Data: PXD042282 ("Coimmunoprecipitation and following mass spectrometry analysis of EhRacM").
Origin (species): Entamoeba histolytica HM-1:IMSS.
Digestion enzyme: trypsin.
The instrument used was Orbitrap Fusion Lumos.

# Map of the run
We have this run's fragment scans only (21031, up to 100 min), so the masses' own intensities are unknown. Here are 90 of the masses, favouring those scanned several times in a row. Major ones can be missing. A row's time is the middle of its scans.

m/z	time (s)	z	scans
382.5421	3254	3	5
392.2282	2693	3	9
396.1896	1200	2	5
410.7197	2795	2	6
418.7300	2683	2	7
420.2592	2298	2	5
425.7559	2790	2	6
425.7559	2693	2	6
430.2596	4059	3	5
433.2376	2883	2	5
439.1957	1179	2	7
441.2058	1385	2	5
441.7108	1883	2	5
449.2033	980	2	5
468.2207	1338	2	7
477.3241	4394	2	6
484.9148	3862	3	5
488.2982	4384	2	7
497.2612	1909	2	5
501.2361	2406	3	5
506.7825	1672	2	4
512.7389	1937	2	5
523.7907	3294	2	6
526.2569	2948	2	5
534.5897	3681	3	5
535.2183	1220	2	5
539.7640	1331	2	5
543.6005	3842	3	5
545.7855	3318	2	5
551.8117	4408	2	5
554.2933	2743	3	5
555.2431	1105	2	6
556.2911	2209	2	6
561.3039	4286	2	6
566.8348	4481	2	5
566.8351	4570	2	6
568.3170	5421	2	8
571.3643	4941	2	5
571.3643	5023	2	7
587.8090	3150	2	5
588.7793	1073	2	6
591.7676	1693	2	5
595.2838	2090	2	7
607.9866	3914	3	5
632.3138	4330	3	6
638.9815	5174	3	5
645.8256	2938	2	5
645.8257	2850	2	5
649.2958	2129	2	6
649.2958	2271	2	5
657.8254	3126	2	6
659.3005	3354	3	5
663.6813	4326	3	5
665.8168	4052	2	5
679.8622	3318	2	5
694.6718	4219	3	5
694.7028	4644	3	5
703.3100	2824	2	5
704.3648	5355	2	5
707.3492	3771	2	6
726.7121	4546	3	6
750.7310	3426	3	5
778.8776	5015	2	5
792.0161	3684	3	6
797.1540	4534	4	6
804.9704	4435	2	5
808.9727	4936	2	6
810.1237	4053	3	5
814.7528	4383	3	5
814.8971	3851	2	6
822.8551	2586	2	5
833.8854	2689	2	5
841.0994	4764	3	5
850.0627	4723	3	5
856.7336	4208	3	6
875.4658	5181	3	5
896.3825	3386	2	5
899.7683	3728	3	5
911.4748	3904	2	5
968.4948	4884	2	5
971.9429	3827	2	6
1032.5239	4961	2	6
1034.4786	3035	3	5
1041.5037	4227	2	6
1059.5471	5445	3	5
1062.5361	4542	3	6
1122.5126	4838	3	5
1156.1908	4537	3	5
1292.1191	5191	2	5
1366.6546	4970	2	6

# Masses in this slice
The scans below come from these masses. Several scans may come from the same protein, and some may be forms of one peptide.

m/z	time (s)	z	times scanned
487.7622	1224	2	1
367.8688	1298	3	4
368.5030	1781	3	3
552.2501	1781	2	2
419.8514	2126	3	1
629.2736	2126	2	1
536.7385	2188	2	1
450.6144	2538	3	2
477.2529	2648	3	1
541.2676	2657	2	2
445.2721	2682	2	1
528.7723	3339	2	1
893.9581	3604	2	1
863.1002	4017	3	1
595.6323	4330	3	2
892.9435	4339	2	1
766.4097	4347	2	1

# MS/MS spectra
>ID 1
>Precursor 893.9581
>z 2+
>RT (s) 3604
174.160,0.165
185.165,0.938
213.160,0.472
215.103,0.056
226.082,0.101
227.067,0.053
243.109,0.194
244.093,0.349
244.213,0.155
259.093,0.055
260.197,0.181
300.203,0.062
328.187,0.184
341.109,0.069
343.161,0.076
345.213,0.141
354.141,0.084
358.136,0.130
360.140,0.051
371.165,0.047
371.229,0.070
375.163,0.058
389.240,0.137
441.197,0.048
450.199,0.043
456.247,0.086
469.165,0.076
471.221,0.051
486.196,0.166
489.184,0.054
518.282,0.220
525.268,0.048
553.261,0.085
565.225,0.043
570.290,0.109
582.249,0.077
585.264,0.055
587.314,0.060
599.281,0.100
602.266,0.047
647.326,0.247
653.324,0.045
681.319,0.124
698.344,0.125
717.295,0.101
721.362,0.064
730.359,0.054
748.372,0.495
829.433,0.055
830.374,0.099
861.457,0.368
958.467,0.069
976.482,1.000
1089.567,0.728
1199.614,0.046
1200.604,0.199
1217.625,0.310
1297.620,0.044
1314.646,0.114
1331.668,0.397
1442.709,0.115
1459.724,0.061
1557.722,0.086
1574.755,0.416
Assignments:
* 260.197 = y2
* 389.240 = y3
* 518.282 = y4
* 647.326 = y5
* 748.372 = y6
* 861.457 = y7
* 976.482 = y8
* 1089.567 = y9
* 1217.625 = y10
* 1331.668 = y11
* 1459.724 = y12
* 1574.755 = y13
* 213.160 = b2
* 328.187 = b3
* 456.247 = b4
* 570.290 = b5
* 698.344 = b6
* 371.229 = y3-H2O
* 958.467 = y8-H2O
* 1199.614 = y10-H2O
* 1200.604 = y10-NH3
* 1314.646 = y11-NH3
* 1442.709 = y12-NH3
* 721.362 = y12-H2O++
* 1557.722 = y13-NH3
* 553.261 = b5-NH3
* 681.319 = b6-NH3
* 185.165 = a2
* 215.103 = internal VD
* 243.109 = internal QN
* 244.093 = internal DQ
* 259.093 = internal EE
* 343.161 = internal VDQ
* 358.136 = internal DQN
* 360.140 = internal TEE
* 371.165 = internal QNQ
* 471.221 = internal NQID
* 486.196 = internal DQNQ
* 489.184 = internal TEEE
What it could be:
1. IVDQNQIDLTEEEIK, 0.99

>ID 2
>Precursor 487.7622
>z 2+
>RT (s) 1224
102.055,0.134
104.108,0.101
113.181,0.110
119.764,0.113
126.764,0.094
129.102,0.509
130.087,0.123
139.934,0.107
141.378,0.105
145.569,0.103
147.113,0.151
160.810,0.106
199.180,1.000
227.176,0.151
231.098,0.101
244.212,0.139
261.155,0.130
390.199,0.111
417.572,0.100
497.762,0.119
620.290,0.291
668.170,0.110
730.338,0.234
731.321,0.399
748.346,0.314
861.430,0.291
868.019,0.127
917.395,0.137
Assignments:
* 147.113 = y1
* 261.155 = y2
* 390.199 = y3
* 620.290 = y5
* 748.346 = y6
* 861.430 = y7
* 227.176 = b2
* 129.102 = y1-H2O
* 130.087 = y1-NH3
* 730.338 = y6-H2O
* 731.321 = y6-NH3
* 199.180 = a2
* 231.098 = internal TE
* 102.055 = Imm-E
What it could be:
1. IIQTEENK, 0.99

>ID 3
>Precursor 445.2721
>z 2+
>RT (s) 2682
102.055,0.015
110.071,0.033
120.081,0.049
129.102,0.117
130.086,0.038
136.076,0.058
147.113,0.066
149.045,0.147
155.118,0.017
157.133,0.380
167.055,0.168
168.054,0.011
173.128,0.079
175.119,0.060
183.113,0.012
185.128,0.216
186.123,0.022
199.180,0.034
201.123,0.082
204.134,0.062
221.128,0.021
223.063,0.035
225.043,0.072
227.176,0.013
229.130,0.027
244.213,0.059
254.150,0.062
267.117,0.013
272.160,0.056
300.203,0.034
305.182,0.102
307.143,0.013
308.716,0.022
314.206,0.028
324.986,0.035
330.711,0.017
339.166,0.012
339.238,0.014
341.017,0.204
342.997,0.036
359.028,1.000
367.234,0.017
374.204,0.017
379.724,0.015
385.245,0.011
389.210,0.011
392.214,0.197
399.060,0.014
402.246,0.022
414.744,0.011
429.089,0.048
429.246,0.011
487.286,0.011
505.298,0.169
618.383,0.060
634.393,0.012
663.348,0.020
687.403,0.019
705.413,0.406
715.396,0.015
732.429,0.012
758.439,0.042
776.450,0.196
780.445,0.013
Assignments:
* 147.113 = y1
* 204.134 = y2
* 305.182 = y3
* 392.214 = y4
* 505.298 = y5
* 618.383 = y6
* 705.413 = y7
* 776.450 = y8
* 185.128 = b2
* 272.160 = b3
* 385.245 = b4
* 129.102 = y1-H2O
* 130.086 = y1-NH3
* 186.123 = y2-H2O
* 374.204 = y4-H2O
* 487.286 = y5-H2O
* 687.403 = y7-H2O
* 758.439 = y8-H2O
* 379.724 = y8-H2O++
* 254.150 = b3-H2O
* 367.234 = b4-H2O
* 157.133 = a2
* 173.128 = internal SL-CO
* 183.113 = internal SL-H2O
* 199.180 = internal LI-CO
* 201.123 = internal SL
* 227.176 = internal LI
* 314.206 = internal SLI
What it could be:
1. LASLISTGK, 0.99

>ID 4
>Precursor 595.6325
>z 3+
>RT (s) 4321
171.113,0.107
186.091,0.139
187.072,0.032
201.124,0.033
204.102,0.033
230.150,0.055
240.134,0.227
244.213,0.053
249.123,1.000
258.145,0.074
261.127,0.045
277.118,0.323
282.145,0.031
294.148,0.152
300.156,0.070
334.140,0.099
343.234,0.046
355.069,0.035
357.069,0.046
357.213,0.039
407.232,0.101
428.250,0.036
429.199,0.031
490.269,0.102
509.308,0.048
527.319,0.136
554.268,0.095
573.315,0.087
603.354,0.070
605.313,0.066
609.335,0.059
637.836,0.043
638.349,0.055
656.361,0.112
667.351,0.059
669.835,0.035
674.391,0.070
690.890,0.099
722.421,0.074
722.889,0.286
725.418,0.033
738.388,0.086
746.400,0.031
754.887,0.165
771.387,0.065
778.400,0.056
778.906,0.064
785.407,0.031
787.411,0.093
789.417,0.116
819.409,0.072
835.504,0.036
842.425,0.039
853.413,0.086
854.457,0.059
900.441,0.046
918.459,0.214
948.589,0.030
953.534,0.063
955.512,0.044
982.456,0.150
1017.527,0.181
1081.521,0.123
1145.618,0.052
Assignments:
* 294.148 = y2
* 407.232 = y3
* 554.268 = y4
* 667.351 = y5
* 738.388 = y6
* 853.413 = y7
* 982.456 = y8
* 1081.521 = y9
* 605.313 = y10++
* 669.835 = y11++
* 754.887 = y13++
* 819.409 = y14++
* 277.118 = b2
* 334.140 = b3
* 230.150 = y2-CH4SO
* 343.234 = y3-CH4SO
* 490.269 = y4-CH4SO
* 603.354 = y5-CH4SO
* 674.391 = y6-CH4SO
* 789.417 = y7-CH4SO
* 918.459 = y8-CH4SO
* 1017.527 = y9-CH4SO
* 1145.618 = y10-CH4SO
* 573.315 = y10-CH4SO++
* 637.836 = y11-CH4SO++
* 722.889 = y13-CH4SO++
* 787.411 = y14-CH4SO++
* 249.123 = a2
* 171.113 = internal GL
* 187.072 = internal EG
* 240.134 = internal EK-H2O
* 258.145 = internal EK
* 261.127 = internal LM(ox)
* 282.145 = internal EGL-H2O
* 300.156 = internal EGL
* 357.213 = internal EKV
* 428.250 = internal GLEK
* 429.199 = internal EGLE
What it could be:
1. FEGLEKVEDALM(ox)LM(ox)K, 0.99

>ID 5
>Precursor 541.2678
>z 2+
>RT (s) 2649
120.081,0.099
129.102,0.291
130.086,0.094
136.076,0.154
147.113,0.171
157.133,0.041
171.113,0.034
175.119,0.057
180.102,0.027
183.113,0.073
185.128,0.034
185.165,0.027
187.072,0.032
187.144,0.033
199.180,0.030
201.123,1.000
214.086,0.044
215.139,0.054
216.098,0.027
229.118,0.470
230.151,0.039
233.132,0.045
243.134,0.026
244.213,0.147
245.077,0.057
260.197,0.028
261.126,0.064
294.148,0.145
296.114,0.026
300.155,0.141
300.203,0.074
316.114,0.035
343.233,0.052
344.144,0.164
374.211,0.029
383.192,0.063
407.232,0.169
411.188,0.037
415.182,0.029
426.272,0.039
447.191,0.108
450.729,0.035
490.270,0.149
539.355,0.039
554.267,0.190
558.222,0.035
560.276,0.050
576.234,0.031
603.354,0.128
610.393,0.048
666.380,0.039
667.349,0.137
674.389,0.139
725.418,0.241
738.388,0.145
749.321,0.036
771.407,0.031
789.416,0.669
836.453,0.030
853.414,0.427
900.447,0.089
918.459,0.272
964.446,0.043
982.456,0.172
Against scan 4, the neutral mass is about 703.35 Da lighter. Shared peaks include that scan's y2, y3, y4, y5, y6, y7 and y8.
Assignments:
* 147.113 = y1
* 294.148 = y2
* 407.232 = y3
* 554.267 = y4
* 667.349 = y5
* 738.388 = y6
* 853.414 = y7
* 982.456 = y8
* 229.118 = b2
* 344.144 = b3
* 415.182 = b4
* 129.102 = y1-H2O
* 130.086 = y1-NH3
* 230.151 = y2-CH4SO
* 343.233 = y3-CH4SO
* 490.270 = y4-CH4SO
* 603.354 = y5-CH4SO
* 674.389 = y6-CH4SO
* 789.416 = y7-CH4SO
* 918.459 = y8-CH4SO
* 964.446 = y8-H2O
* 201.123 = a2
* 157.133 = internal AL-CO
* 185.128 = internal AL
* 187.072 = internal DA
* 233.132 = internal LM(ox)-CO
* 245.077 = internal ED
* 261.126 = internal LM(ox)
* 300.155 = internal DAL
* 316.114 = internal EDA
* 374.211 = internal LM(ox)L
* 447.191 = internal DALM(ox)
What it could be:
1. VEDALM(ox)LM(ox)K, 0.99

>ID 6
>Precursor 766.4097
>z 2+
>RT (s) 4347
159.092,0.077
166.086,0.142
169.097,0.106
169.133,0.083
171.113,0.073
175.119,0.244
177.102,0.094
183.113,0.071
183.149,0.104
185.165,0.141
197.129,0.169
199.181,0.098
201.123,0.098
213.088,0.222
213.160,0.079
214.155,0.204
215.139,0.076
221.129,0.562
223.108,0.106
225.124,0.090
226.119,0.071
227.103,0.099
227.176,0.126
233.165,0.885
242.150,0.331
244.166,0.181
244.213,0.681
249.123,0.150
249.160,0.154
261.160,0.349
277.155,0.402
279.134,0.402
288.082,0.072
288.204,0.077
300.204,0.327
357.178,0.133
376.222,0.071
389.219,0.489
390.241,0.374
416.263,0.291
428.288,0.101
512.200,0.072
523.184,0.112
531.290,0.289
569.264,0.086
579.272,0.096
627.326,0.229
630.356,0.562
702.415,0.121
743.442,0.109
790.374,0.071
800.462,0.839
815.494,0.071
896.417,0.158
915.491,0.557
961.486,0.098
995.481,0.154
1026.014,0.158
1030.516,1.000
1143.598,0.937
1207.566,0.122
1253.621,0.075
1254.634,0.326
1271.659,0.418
Assignments:
* 175.119 = y1
* 288.204 = y2
* 416.263 = y3
* 531.290 = y4
* 630.356 = y5
* 743.442 = y6
* 800.462 = y7
* 915.491 = y8
* 1030.516 = y9
* 1143.598 = y10
* 1271.659 = y11
* 261.160 = b2
* 389.219 = b3
* 1254.634 = y11-NH3
* 627.326 = y11-H2O++
* 233.165 = a2
* 171.113 = internal GI
* 185.165 = internal IV-CO
* 213.160 = internal IV
* 214.155 = internal IQ-CO
* 242.150 = internal IQ
* 288.082 = internal DDG
* 357.178 = internal QLD
What it could be:
1. FIQLDDGIVDQIR, 0.99

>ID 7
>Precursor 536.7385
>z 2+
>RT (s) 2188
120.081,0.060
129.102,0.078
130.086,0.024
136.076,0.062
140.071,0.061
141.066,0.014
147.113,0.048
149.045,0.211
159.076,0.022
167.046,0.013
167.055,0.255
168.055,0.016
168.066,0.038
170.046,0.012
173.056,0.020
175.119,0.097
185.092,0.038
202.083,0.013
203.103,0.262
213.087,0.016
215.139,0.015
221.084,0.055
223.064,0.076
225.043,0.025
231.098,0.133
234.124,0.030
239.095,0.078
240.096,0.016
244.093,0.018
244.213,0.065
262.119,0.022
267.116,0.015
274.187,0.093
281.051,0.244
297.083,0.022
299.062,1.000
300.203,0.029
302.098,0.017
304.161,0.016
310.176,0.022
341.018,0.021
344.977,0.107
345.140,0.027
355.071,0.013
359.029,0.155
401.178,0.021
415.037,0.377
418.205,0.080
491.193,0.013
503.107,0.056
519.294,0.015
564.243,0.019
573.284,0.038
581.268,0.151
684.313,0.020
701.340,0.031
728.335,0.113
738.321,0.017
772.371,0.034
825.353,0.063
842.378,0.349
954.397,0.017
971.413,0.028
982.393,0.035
Assignments:
* 175.119 = y1
* 304.161 = y2
* 418.205 = y3
* 581.268 = y4
* 728.335 = y5
* 842.378 = y6
* 971.413 = y7
* 231.098 = b2
* 345.140 = b3
* 401.178 = y3-NH3
* 564.243 = y4-NH3
* 825.353 = y6-NH3
* 954.397 = y7-NH3
* 213.087 = b2-H2O
* 203.103 = a2
* 120.081 = Imm-F
* 136.076 = Imm-Y
What it could be:
1. TENFYNER, 0.99

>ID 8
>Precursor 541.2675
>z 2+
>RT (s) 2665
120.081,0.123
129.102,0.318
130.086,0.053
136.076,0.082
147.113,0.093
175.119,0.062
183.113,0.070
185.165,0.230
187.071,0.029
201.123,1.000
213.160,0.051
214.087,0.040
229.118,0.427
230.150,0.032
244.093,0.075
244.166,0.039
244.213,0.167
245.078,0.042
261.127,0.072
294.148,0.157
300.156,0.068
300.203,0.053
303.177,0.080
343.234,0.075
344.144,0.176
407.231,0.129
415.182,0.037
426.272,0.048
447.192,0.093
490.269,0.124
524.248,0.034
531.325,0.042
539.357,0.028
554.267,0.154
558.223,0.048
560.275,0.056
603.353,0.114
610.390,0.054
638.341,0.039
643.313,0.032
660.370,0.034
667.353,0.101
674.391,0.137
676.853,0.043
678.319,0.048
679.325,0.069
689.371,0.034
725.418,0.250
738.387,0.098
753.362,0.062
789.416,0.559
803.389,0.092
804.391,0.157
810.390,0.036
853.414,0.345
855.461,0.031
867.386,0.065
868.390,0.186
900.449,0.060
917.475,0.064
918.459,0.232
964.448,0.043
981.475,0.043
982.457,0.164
Same precursor as scan 5 and at about the same time. Recurring here: scan 5's y1, y2, y3, y4, y5, y6, y7 and y8.
Assignments:
* 147.113 = y1
* 294.148 = y2
* 407.231 = y3
* 554.267 = y4
* 667.353 = y5
* 738.387 = y6
* 853.414 = y7
* 982.457 = y8
* 229.118 = b2
* 344.144 = b3
* 415.182 = b4
* 129.102 = y1-H2O
* 130.086 = y1-NH3
* 230.150 = y2-CH4SO
* 343.234 = y3-CH4SO
* 490.269 = y4-CH4SO
* 603.353 = y5-CH4SO
* 674.391 = y6-CH4SO
* 789.416 = y7-CH4SO
* 918.459 = y8-CH4SO
* 964.448 = y8-H2O
* 201.123 = a2
* 300.156 = internal DAL
* 447.192 = internal DALM(ox)
What it could be:
1. VEDALM(ox)LM(ox)K, 0.99

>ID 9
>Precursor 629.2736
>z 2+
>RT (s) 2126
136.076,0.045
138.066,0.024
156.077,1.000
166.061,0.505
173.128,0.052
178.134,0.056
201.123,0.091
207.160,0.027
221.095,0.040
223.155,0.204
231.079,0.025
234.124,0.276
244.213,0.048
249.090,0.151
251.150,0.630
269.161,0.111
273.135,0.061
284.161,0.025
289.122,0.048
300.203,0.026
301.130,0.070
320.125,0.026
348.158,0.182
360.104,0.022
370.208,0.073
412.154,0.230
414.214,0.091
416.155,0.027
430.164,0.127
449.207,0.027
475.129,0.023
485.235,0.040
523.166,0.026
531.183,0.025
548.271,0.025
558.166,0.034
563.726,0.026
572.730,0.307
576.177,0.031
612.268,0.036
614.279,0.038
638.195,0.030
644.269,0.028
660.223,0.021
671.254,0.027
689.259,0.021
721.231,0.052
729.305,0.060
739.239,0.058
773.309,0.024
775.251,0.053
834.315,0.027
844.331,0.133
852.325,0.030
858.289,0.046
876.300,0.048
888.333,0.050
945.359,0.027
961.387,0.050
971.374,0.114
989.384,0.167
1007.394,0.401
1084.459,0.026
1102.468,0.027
Assignments:
* 156.077 = y1
* 269.161 = y2
* 370.208 = y3
* 485.235 = y4
* 614.279 = y5
* 729.305 = y6
* 844.331 = y7
* 1007.394 = y8
* 572.730 = y9++
* 251.150 = b2
* 414.214 = b3
* 644.269 = b5
* 773.309 = b6
* 888.333 = b7
* 989.384 = b8
* 1102.468 = b9
* 138.066 = y1-H2O
* 563.726 = y9-H2O++
* 971.374 = b8-H2O
* 1084.459 = b9-H2O
* 223.155 = a2
* 961.387 = a8
* 273.135 = internal HY-CO
* 301.130 = internal HY
* 360.104 = internal DDE
* 416.155 = internal HYD
* 475.129 = internal DDED
* 523.166 = internal YDDE
* 531.183 = internal HYDD
* 136.076 = Imm-Y
What it could be:
1. IHYDDEDTLH, 0.99

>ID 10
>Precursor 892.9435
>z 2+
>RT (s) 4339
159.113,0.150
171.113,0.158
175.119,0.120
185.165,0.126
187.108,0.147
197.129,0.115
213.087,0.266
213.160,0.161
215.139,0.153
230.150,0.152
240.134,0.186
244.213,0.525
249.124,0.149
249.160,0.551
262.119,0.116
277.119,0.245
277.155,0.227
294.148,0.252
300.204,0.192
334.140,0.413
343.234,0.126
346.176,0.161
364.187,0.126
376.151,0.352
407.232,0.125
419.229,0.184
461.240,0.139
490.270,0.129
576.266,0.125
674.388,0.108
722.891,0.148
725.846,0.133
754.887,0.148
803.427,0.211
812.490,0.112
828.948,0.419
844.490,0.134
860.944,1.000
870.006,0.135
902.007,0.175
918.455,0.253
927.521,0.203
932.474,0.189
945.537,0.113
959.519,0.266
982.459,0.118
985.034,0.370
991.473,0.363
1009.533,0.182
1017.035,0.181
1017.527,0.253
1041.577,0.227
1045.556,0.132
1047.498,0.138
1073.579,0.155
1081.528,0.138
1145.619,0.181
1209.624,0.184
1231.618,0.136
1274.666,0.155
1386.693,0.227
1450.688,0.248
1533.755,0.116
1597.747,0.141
The same neutral mass as scan 4, in a different charge state and at about the same time. The peaks in common include that scan's b2, b3, y2, y3, y8, y9 and y13++.
Assignments:
* 294.148 = y2
* 407.232 = y3
* 982.459 = y8
* 1081.528 = y9
* 1209.624 = y10
* 754.887 = y13++
* 277.119 = b2
* 334.140 = b3
* 576.266 = b5
* 803.427 = b7
* 932.474 = b8
* 1047.498 = b9
* 1231.618 = b11
* 230.150 = y2-CH4SO
* 343.234 = y3-CH4SO
* 490.270 = y4-CH4SO
* 674.388 = y6-CH4SO
* 918.455 = y8-CH4SO
* 1017.527 = y9-CH4SO
* 1145.619 = y10-CH4SO
* 1274.666 = y11-CH4SO
* 722.891 = y13-CH4SO++
* 249.124 = a2
* 860.944 = parent-CH4SO++
What it could be:
1. FEGLEKVEDALM(ox)LM(ox)K, 0.99

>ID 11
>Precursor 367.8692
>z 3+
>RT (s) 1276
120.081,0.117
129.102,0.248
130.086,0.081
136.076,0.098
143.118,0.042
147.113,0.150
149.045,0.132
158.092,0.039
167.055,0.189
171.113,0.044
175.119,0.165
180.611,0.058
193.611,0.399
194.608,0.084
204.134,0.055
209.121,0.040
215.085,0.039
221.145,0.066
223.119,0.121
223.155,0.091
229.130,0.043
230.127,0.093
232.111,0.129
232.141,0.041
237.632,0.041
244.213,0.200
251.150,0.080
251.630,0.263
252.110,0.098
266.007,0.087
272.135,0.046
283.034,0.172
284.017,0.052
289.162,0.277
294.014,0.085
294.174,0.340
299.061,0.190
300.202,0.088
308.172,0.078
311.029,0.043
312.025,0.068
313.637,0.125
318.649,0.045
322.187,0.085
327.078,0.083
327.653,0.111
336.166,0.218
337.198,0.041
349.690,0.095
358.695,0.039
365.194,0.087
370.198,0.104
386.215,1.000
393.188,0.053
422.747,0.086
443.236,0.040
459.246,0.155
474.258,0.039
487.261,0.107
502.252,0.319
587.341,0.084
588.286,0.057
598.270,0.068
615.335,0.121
Assignments:
* 175.119 = y1
* 232.141 = y2
* 289.162 = y3
* 386.215 = y4
* 193.611 = y4++
* 487.261 = y5
* 251.150 = b2
* 194.608 = b3++
* 223.119 = b4++
* 502.252 = b5
* 251.630 = b5++
* 615.335 = b6
* 308.172 = b6++
* 358.695 = b7++
* 158.092 = y1-NH3
* 272.135 = y3-NH3
* 474.258 = y10-NH3++
* 370.198 = b3-H2O
* 349.690 = b7-H2O++
* 223.155 = a2
* 587.341 = a6
* 143.118 = internal GL-CO
* 171.113 = internal GL
* 252.110 = internal HGG
* 365.194 = internal IHGG
What it could be:
1. HIHGGLTPGGR, 0.99

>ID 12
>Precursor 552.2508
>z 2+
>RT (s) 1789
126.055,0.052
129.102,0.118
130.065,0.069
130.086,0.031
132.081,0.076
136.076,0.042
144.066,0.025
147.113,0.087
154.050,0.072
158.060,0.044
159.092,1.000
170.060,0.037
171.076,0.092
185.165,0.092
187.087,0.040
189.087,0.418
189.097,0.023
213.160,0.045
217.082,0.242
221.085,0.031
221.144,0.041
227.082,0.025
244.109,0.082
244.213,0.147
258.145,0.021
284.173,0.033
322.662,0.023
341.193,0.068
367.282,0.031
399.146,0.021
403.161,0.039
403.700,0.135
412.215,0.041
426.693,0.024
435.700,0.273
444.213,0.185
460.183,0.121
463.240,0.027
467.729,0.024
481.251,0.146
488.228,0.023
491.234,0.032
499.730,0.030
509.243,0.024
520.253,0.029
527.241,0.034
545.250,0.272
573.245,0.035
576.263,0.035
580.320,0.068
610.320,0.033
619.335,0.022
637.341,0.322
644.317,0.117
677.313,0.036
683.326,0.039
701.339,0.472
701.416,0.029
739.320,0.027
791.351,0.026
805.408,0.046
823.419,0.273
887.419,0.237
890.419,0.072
Assignments:
* 147.113 = y1
* 284.173 = y2
* 341.193 = y3
* 488.228 = y4
* 545.250 = y5
* 644.317 = y6
* 322.662 = y6++
* 701.339 = y7
* 887.419 = y8
* 444.213 = y8++
* 217.082 = b2
* 403.161 = b3
* 460.183 = b4
* 129.102 = y1-H2O
* 130.086 = y1-NH3
* 481.251 = y5-CH4SO
* 580.320 = y6-CH4SO
* 637.341 = y7-CH4SO
* 823.419 = y8-CH4SO
* 412.215 = y8-CH4SO++
* 435.700 = y8-NH3++
* 499.730 = y9-H2O++
* 189.087 = a2
* 520.253 = parent-CH4SO++
* 244.109 = internal WG
* 399.146 = internal GM(ox)GH
* 159.092 = Imm-W
What it could be:
1. SEWGVGM(ox)GHK, 0.99

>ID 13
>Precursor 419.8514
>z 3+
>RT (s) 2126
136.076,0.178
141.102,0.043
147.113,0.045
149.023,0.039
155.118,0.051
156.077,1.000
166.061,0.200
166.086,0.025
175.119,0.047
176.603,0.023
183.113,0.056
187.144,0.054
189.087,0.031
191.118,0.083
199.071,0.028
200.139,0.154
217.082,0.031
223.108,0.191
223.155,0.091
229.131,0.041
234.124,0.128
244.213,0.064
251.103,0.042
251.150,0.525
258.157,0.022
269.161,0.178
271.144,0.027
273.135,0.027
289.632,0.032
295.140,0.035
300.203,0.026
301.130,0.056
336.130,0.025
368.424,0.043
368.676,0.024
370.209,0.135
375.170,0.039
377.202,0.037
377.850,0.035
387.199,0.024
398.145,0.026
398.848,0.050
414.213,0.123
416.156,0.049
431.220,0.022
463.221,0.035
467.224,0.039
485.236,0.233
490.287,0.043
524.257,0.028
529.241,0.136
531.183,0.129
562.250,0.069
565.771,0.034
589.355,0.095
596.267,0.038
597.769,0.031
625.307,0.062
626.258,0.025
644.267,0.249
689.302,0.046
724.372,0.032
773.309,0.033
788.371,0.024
Same neutral mass as scan 9, in a different charge state and at about the same time. Shared peaks include scan 9's b2, b3, b5, b6, y1, y2, y3 and y4.
Assignments:
* 156.077 = y1
* 269.161 = y2
* 370.209 = y3
* 485.236 = y4
* 251.150 = b2
* 414.213 = b3
* 529.241 = b4
* 644.267 = b5
* 773.309 = b6
* 176.603 = y3-H2O++
* 467.224 = y4-H2O
* 596.267 = y5-H2O
* 626.258 = b5-H2O
* 223.155 = a2
* 189.087 = internal DT-CO
* 199.071 = internal DT-H2O
* 217.082 = internal DT
* 273.135 = internal HY-CO
* 301.130 = internal HY
* 416.156 = internal HYD
* 531.183 = internal HYDD
* 136.076 = Imm-Y
What it could be:
1. IHYDDEDTLH, 0.99

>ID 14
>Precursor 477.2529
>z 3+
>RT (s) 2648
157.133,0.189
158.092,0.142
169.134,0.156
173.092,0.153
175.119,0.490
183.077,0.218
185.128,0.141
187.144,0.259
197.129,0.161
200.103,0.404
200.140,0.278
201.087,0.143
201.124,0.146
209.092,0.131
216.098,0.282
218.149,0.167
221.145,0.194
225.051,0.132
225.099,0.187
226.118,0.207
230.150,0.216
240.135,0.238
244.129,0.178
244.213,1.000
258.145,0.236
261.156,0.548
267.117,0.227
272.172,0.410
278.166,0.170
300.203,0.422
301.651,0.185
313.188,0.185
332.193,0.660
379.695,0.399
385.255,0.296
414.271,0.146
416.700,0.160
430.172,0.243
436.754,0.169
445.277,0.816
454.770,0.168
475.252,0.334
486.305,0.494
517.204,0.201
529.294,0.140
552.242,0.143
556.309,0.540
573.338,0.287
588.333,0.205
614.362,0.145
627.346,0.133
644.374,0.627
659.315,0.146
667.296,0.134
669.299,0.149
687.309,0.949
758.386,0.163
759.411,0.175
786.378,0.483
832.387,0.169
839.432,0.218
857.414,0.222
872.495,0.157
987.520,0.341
Assignments:
* 261.156 = y2
* 332.193 = y3
* 445.277 = y4
* 573.338 = y5
* 644.374 = y6
* 430.172 = b3
* 517.204 = b4
* 687.309 = b6
* 786.378 = b7
* 857.414 = b8
* 244.129 = y2-NH3
* 556.309 = y5-NH3
* 627.346 = y6-NH3
* 669.299 = b6-H2O
* 659.315 = a6
* 758.386 = a7
* 240.135 = internal SLG-H2O
* 258.145 = internal SLG
* 313.188 = internal AQL
What it could be:
1. YEHSLGVAQLANK, 0.99

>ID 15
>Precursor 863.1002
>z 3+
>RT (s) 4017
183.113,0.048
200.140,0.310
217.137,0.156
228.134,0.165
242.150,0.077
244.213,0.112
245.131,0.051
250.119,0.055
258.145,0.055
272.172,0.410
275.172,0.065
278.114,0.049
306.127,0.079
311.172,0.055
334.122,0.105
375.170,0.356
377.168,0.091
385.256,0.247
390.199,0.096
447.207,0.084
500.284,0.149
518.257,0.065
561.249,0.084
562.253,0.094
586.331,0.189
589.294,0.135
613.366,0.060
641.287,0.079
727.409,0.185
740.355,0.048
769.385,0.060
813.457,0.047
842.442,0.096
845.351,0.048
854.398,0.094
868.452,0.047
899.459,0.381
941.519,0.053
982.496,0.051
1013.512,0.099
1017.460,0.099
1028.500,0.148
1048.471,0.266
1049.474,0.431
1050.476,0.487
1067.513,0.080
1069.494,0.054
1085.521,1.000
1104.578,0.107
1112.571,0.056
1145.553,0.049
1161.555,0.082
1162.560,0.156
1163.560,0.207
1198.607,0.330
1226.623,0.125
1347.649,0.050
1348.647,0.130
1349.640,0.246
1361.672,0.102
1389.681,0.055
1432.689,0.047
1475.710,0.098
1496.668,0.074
Assignments:
* 272.172 = y2
* 385.256 = y3
* 500.284 = y4
* 613.366 = y5
* 727.409 = y6
* 1028.500 = y9
* 1085.521 = y10
* 1198.607 = y11
* 1361.672 = y12
* 1475.710 = y13
* 245.131 = b2
* 842.442 = b8
* 899.459 = b9
* 1013.512 = b10
* 1112.571 = b11
* 1226.623 = b12
* 1389.681 = b13
* 1067.513 = y10-H2O
* 1163.560 = y22-NH3++
* 217.137 = a2
* 200.140 = internal NI-CO
* 228.134 = internal NI
* 250.119 = internal NY-CO
* 278.114 = internal NY
What it could be:
1. MIKPGSDIGNVNYLGEGDNIDIPR, 0.99

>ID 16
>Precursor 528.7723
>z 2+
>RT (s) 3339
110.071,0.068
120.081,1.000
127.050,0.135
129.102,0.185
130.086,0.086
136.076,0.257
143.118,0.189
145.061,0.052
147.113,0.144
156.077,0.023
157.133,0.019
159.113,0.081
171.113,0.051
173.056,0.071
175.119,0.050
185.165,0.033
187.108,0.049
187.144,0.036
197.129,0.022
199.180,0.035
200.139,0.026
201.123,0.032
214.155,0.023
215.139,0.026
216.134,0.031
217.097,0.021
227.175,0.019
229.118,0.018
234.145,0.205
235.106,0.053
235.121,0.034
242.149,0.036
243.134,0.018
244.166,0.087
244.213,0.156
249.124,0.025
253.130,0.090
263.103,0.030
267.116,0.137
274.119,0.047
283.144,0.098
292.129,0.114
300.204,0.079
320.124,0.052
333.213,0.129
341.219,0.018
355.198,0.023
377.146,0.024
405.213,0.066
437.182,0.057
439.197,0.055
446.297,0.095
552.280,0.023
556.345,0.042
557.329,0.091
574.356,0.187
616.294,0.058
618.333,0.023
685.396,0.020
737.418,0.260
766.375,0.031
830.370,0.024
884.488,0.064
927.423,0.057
Assignments:
* 147.113 = y1
* 234.145 = y2
* 333.213 = y3
* 446.297 = y4
* 574.356 = y5
* 737.418 = y6
* 884.488 = y7
* 173.056 = b2
* 320.124 = b3
* 129.102 = y1-H2O
* 130.086 = y1-NH3
* 216.134 = y2-H2O
* 215.139 = y4-NH3++
* 556.345 = y5-H2O
* 557.329 = y5-NH3
* 145.061 = a2
* 292.129 = a3
* 159.113 = internal VS-CO
* 187.108 = internal VS
* 214.155 = internal QI-CO
* 235.106 = internal DF-CO
* 242.149 = internal QI
* 263.103 = internal DF
* 341.219 = internal QIV
* 405.213 = internal YQI
* 439.197 = internal FYQ
* 552.280 = internal FYQI
* 120.081 = Imm-F
* 136.076 = Imm-Y
What it could be:
1. GDFYQIVSK, 0.99

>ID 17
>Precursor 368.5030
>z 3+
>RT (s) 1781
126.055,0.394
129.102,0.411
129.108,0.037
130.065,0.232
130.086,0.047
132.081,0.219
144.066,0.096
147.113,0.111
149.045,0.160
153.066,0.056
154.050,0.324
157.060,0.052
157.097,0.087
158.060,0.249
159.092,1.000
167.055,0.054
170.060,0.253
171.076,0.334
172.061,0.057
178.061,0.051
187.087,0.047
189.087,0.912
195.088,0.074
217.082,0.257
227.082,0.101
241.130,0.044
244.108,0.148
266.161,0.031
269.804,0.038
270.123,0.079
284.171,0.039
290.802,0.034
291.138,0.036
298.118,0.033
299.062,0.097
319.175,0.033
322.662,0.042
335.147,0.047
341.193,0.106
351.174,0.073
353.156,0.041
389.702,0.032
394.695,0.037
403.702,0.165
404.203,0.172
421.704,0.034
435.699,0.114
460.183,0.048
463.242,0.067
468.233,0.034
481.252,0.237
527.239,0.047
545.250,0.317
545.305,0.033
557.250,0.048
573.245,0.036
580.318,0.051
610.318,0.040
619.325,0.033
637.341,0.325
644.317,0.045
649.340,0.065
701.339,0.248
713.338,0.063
The same neutral mass as scan 12, at another charge and at about the same time. The peaks in common include scan 12's b4, y1, y2, y3, y5, y6, y6++ and y7.
Assignments:
* 147.113 = y1
* 284.171 = y2
* 341.193 = y3
* 545.250 = y5
* 644.317 = y6
* 322.662 = y6++
* 701.339 = y7
* 351.174 = y7++
* 217.082 = b2
* 460.183 = b4
* 129.102 = y1-H2O
* 130.086 = y1-NH3
* 266.161 = y2-H2O
* 481.252 = y5-CH4SO
* 580.318 = y6-CH4SO
* 637.341 = y7-CH4SO
* 319.175 = y7-CH4SO++
* 435.699 = y8-NH3++
* 189.087 = a2
* 159.092 = Imm-W
What it could be:
1. SEWGVGM(ox)GHK, 0.99

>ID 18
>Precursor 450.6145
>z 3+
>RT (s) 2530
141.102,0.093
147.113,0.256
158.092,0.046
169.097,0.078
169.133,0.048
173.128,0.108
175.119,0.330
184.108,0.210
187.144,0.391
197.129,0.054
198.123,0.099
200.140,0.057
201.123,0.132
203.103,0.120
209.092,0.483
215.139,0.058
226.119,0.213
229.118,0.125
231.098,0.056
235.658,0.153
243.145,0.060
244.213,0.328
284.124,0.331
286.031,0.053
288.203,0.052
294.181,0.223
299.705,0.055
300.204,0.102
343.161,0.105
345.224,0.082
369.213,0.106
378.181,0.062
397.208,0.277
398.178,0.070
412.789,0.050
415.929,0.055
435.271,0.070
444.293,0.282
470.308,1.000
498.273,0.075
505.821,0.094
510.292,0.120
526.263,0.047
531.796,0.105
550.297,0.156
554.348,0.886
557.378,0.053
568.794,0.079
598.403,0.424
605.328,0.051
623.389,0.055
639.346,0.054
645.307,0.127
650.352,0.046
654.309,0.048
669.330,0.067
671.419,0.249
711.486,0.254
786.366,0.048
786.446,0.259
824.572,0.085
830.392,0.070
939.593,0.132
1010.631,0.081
Assignments:
* 175.119 = y1
* 470.308 = y4
* 235.658 = y4++
* 598.403 = y5
* 299.705 = y5++
* 711.486 = y6
* 824.572 = y7
* 412.789 = y7++
* 939.593 = y8
* 1010.631 = y9
* 505.821 = y9++
* 554.348 = y10++
* 243.145 = b2
* 526.263 = b5
* 639.346 = b6
* 158.092 = y1-NH3
* 226.119 = b2-NH3
* 284.124 = internal PAD
* 397.208 = internal PADL
* 510.292 = internal PADLI
What it could be:
1. NKPADLIKPVVR, 0.99
Looks chimeric with: IDNIVVAR, charge 2, m/z 450.27; its peaks: b2 229.118, b3 343.161, y3 345.224, y4 444.293, y5 557.378, y6 671.419, y7 786.446

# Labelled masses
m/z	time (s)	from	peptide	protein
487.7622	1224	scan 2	IIQTEENK	HD domain-containing protein (C4LUA0)
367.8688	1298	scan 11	HIHGGLTPGGR	ADH1
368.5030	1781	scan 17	SEWGVGM(ox)GHK	ADH1
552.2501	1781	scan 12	SEWGVGM(ox)GHK	ADH1
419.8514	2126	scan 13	IHYDDEDTLH	ADH1
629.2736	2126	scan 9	IHYDDEDTLH	ADH1
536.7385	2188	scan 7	TENFYNER	HD domain-containing protein (C4LUA0)
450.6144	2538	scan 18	NKPADLIKPVVR	ADH1
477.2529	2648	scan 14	YEHSLGVAQLANK	HD domain-containing protein (C4LUA0)
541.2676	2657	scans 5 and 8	VEDALM(ox)LM(ox)K	ADH1
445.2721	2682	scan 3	LASLISTGK	ADH1
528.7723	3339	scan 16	GDFYQIVSK	HD domain-containing protein (C4LUA0)
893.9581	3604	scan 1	IVDQNQIDLTEEEIK	HD domain-containing protein (C4LUA0)
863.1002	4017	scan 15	MIKPGSDIGNVNYLGEGDNIDIPR	ADH1
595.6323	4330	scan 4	FEGLEKVEDALM(ox)LM(ox)K	ADH1
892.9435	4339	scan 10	FEGLEKVEDALM(ox)LM(ox)K	ADH1
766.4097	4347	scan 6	FIQLDDGIVDQIR	HD domain-containing protein (C4LUA0)

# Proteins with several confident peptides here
- Scans 1, 2, 6, 7, 14 and 16: 6 peptides of HD domain-containing protein (EHI_110510, C4LUA0). These scans cover residues 32-39, 77-89, 160-174, 300-312 and 332-348 of its 451 residues.
- Scans 3, 4, 5, 8, 9, 10, 11, 12, 13, 15, 17 and 18: 8 peptides of NADP-dependent isopropanol dehydrogenase (ADH1, P35630). These scans cover residues 261-305, 311-319 and 330-366 of its 366 residues.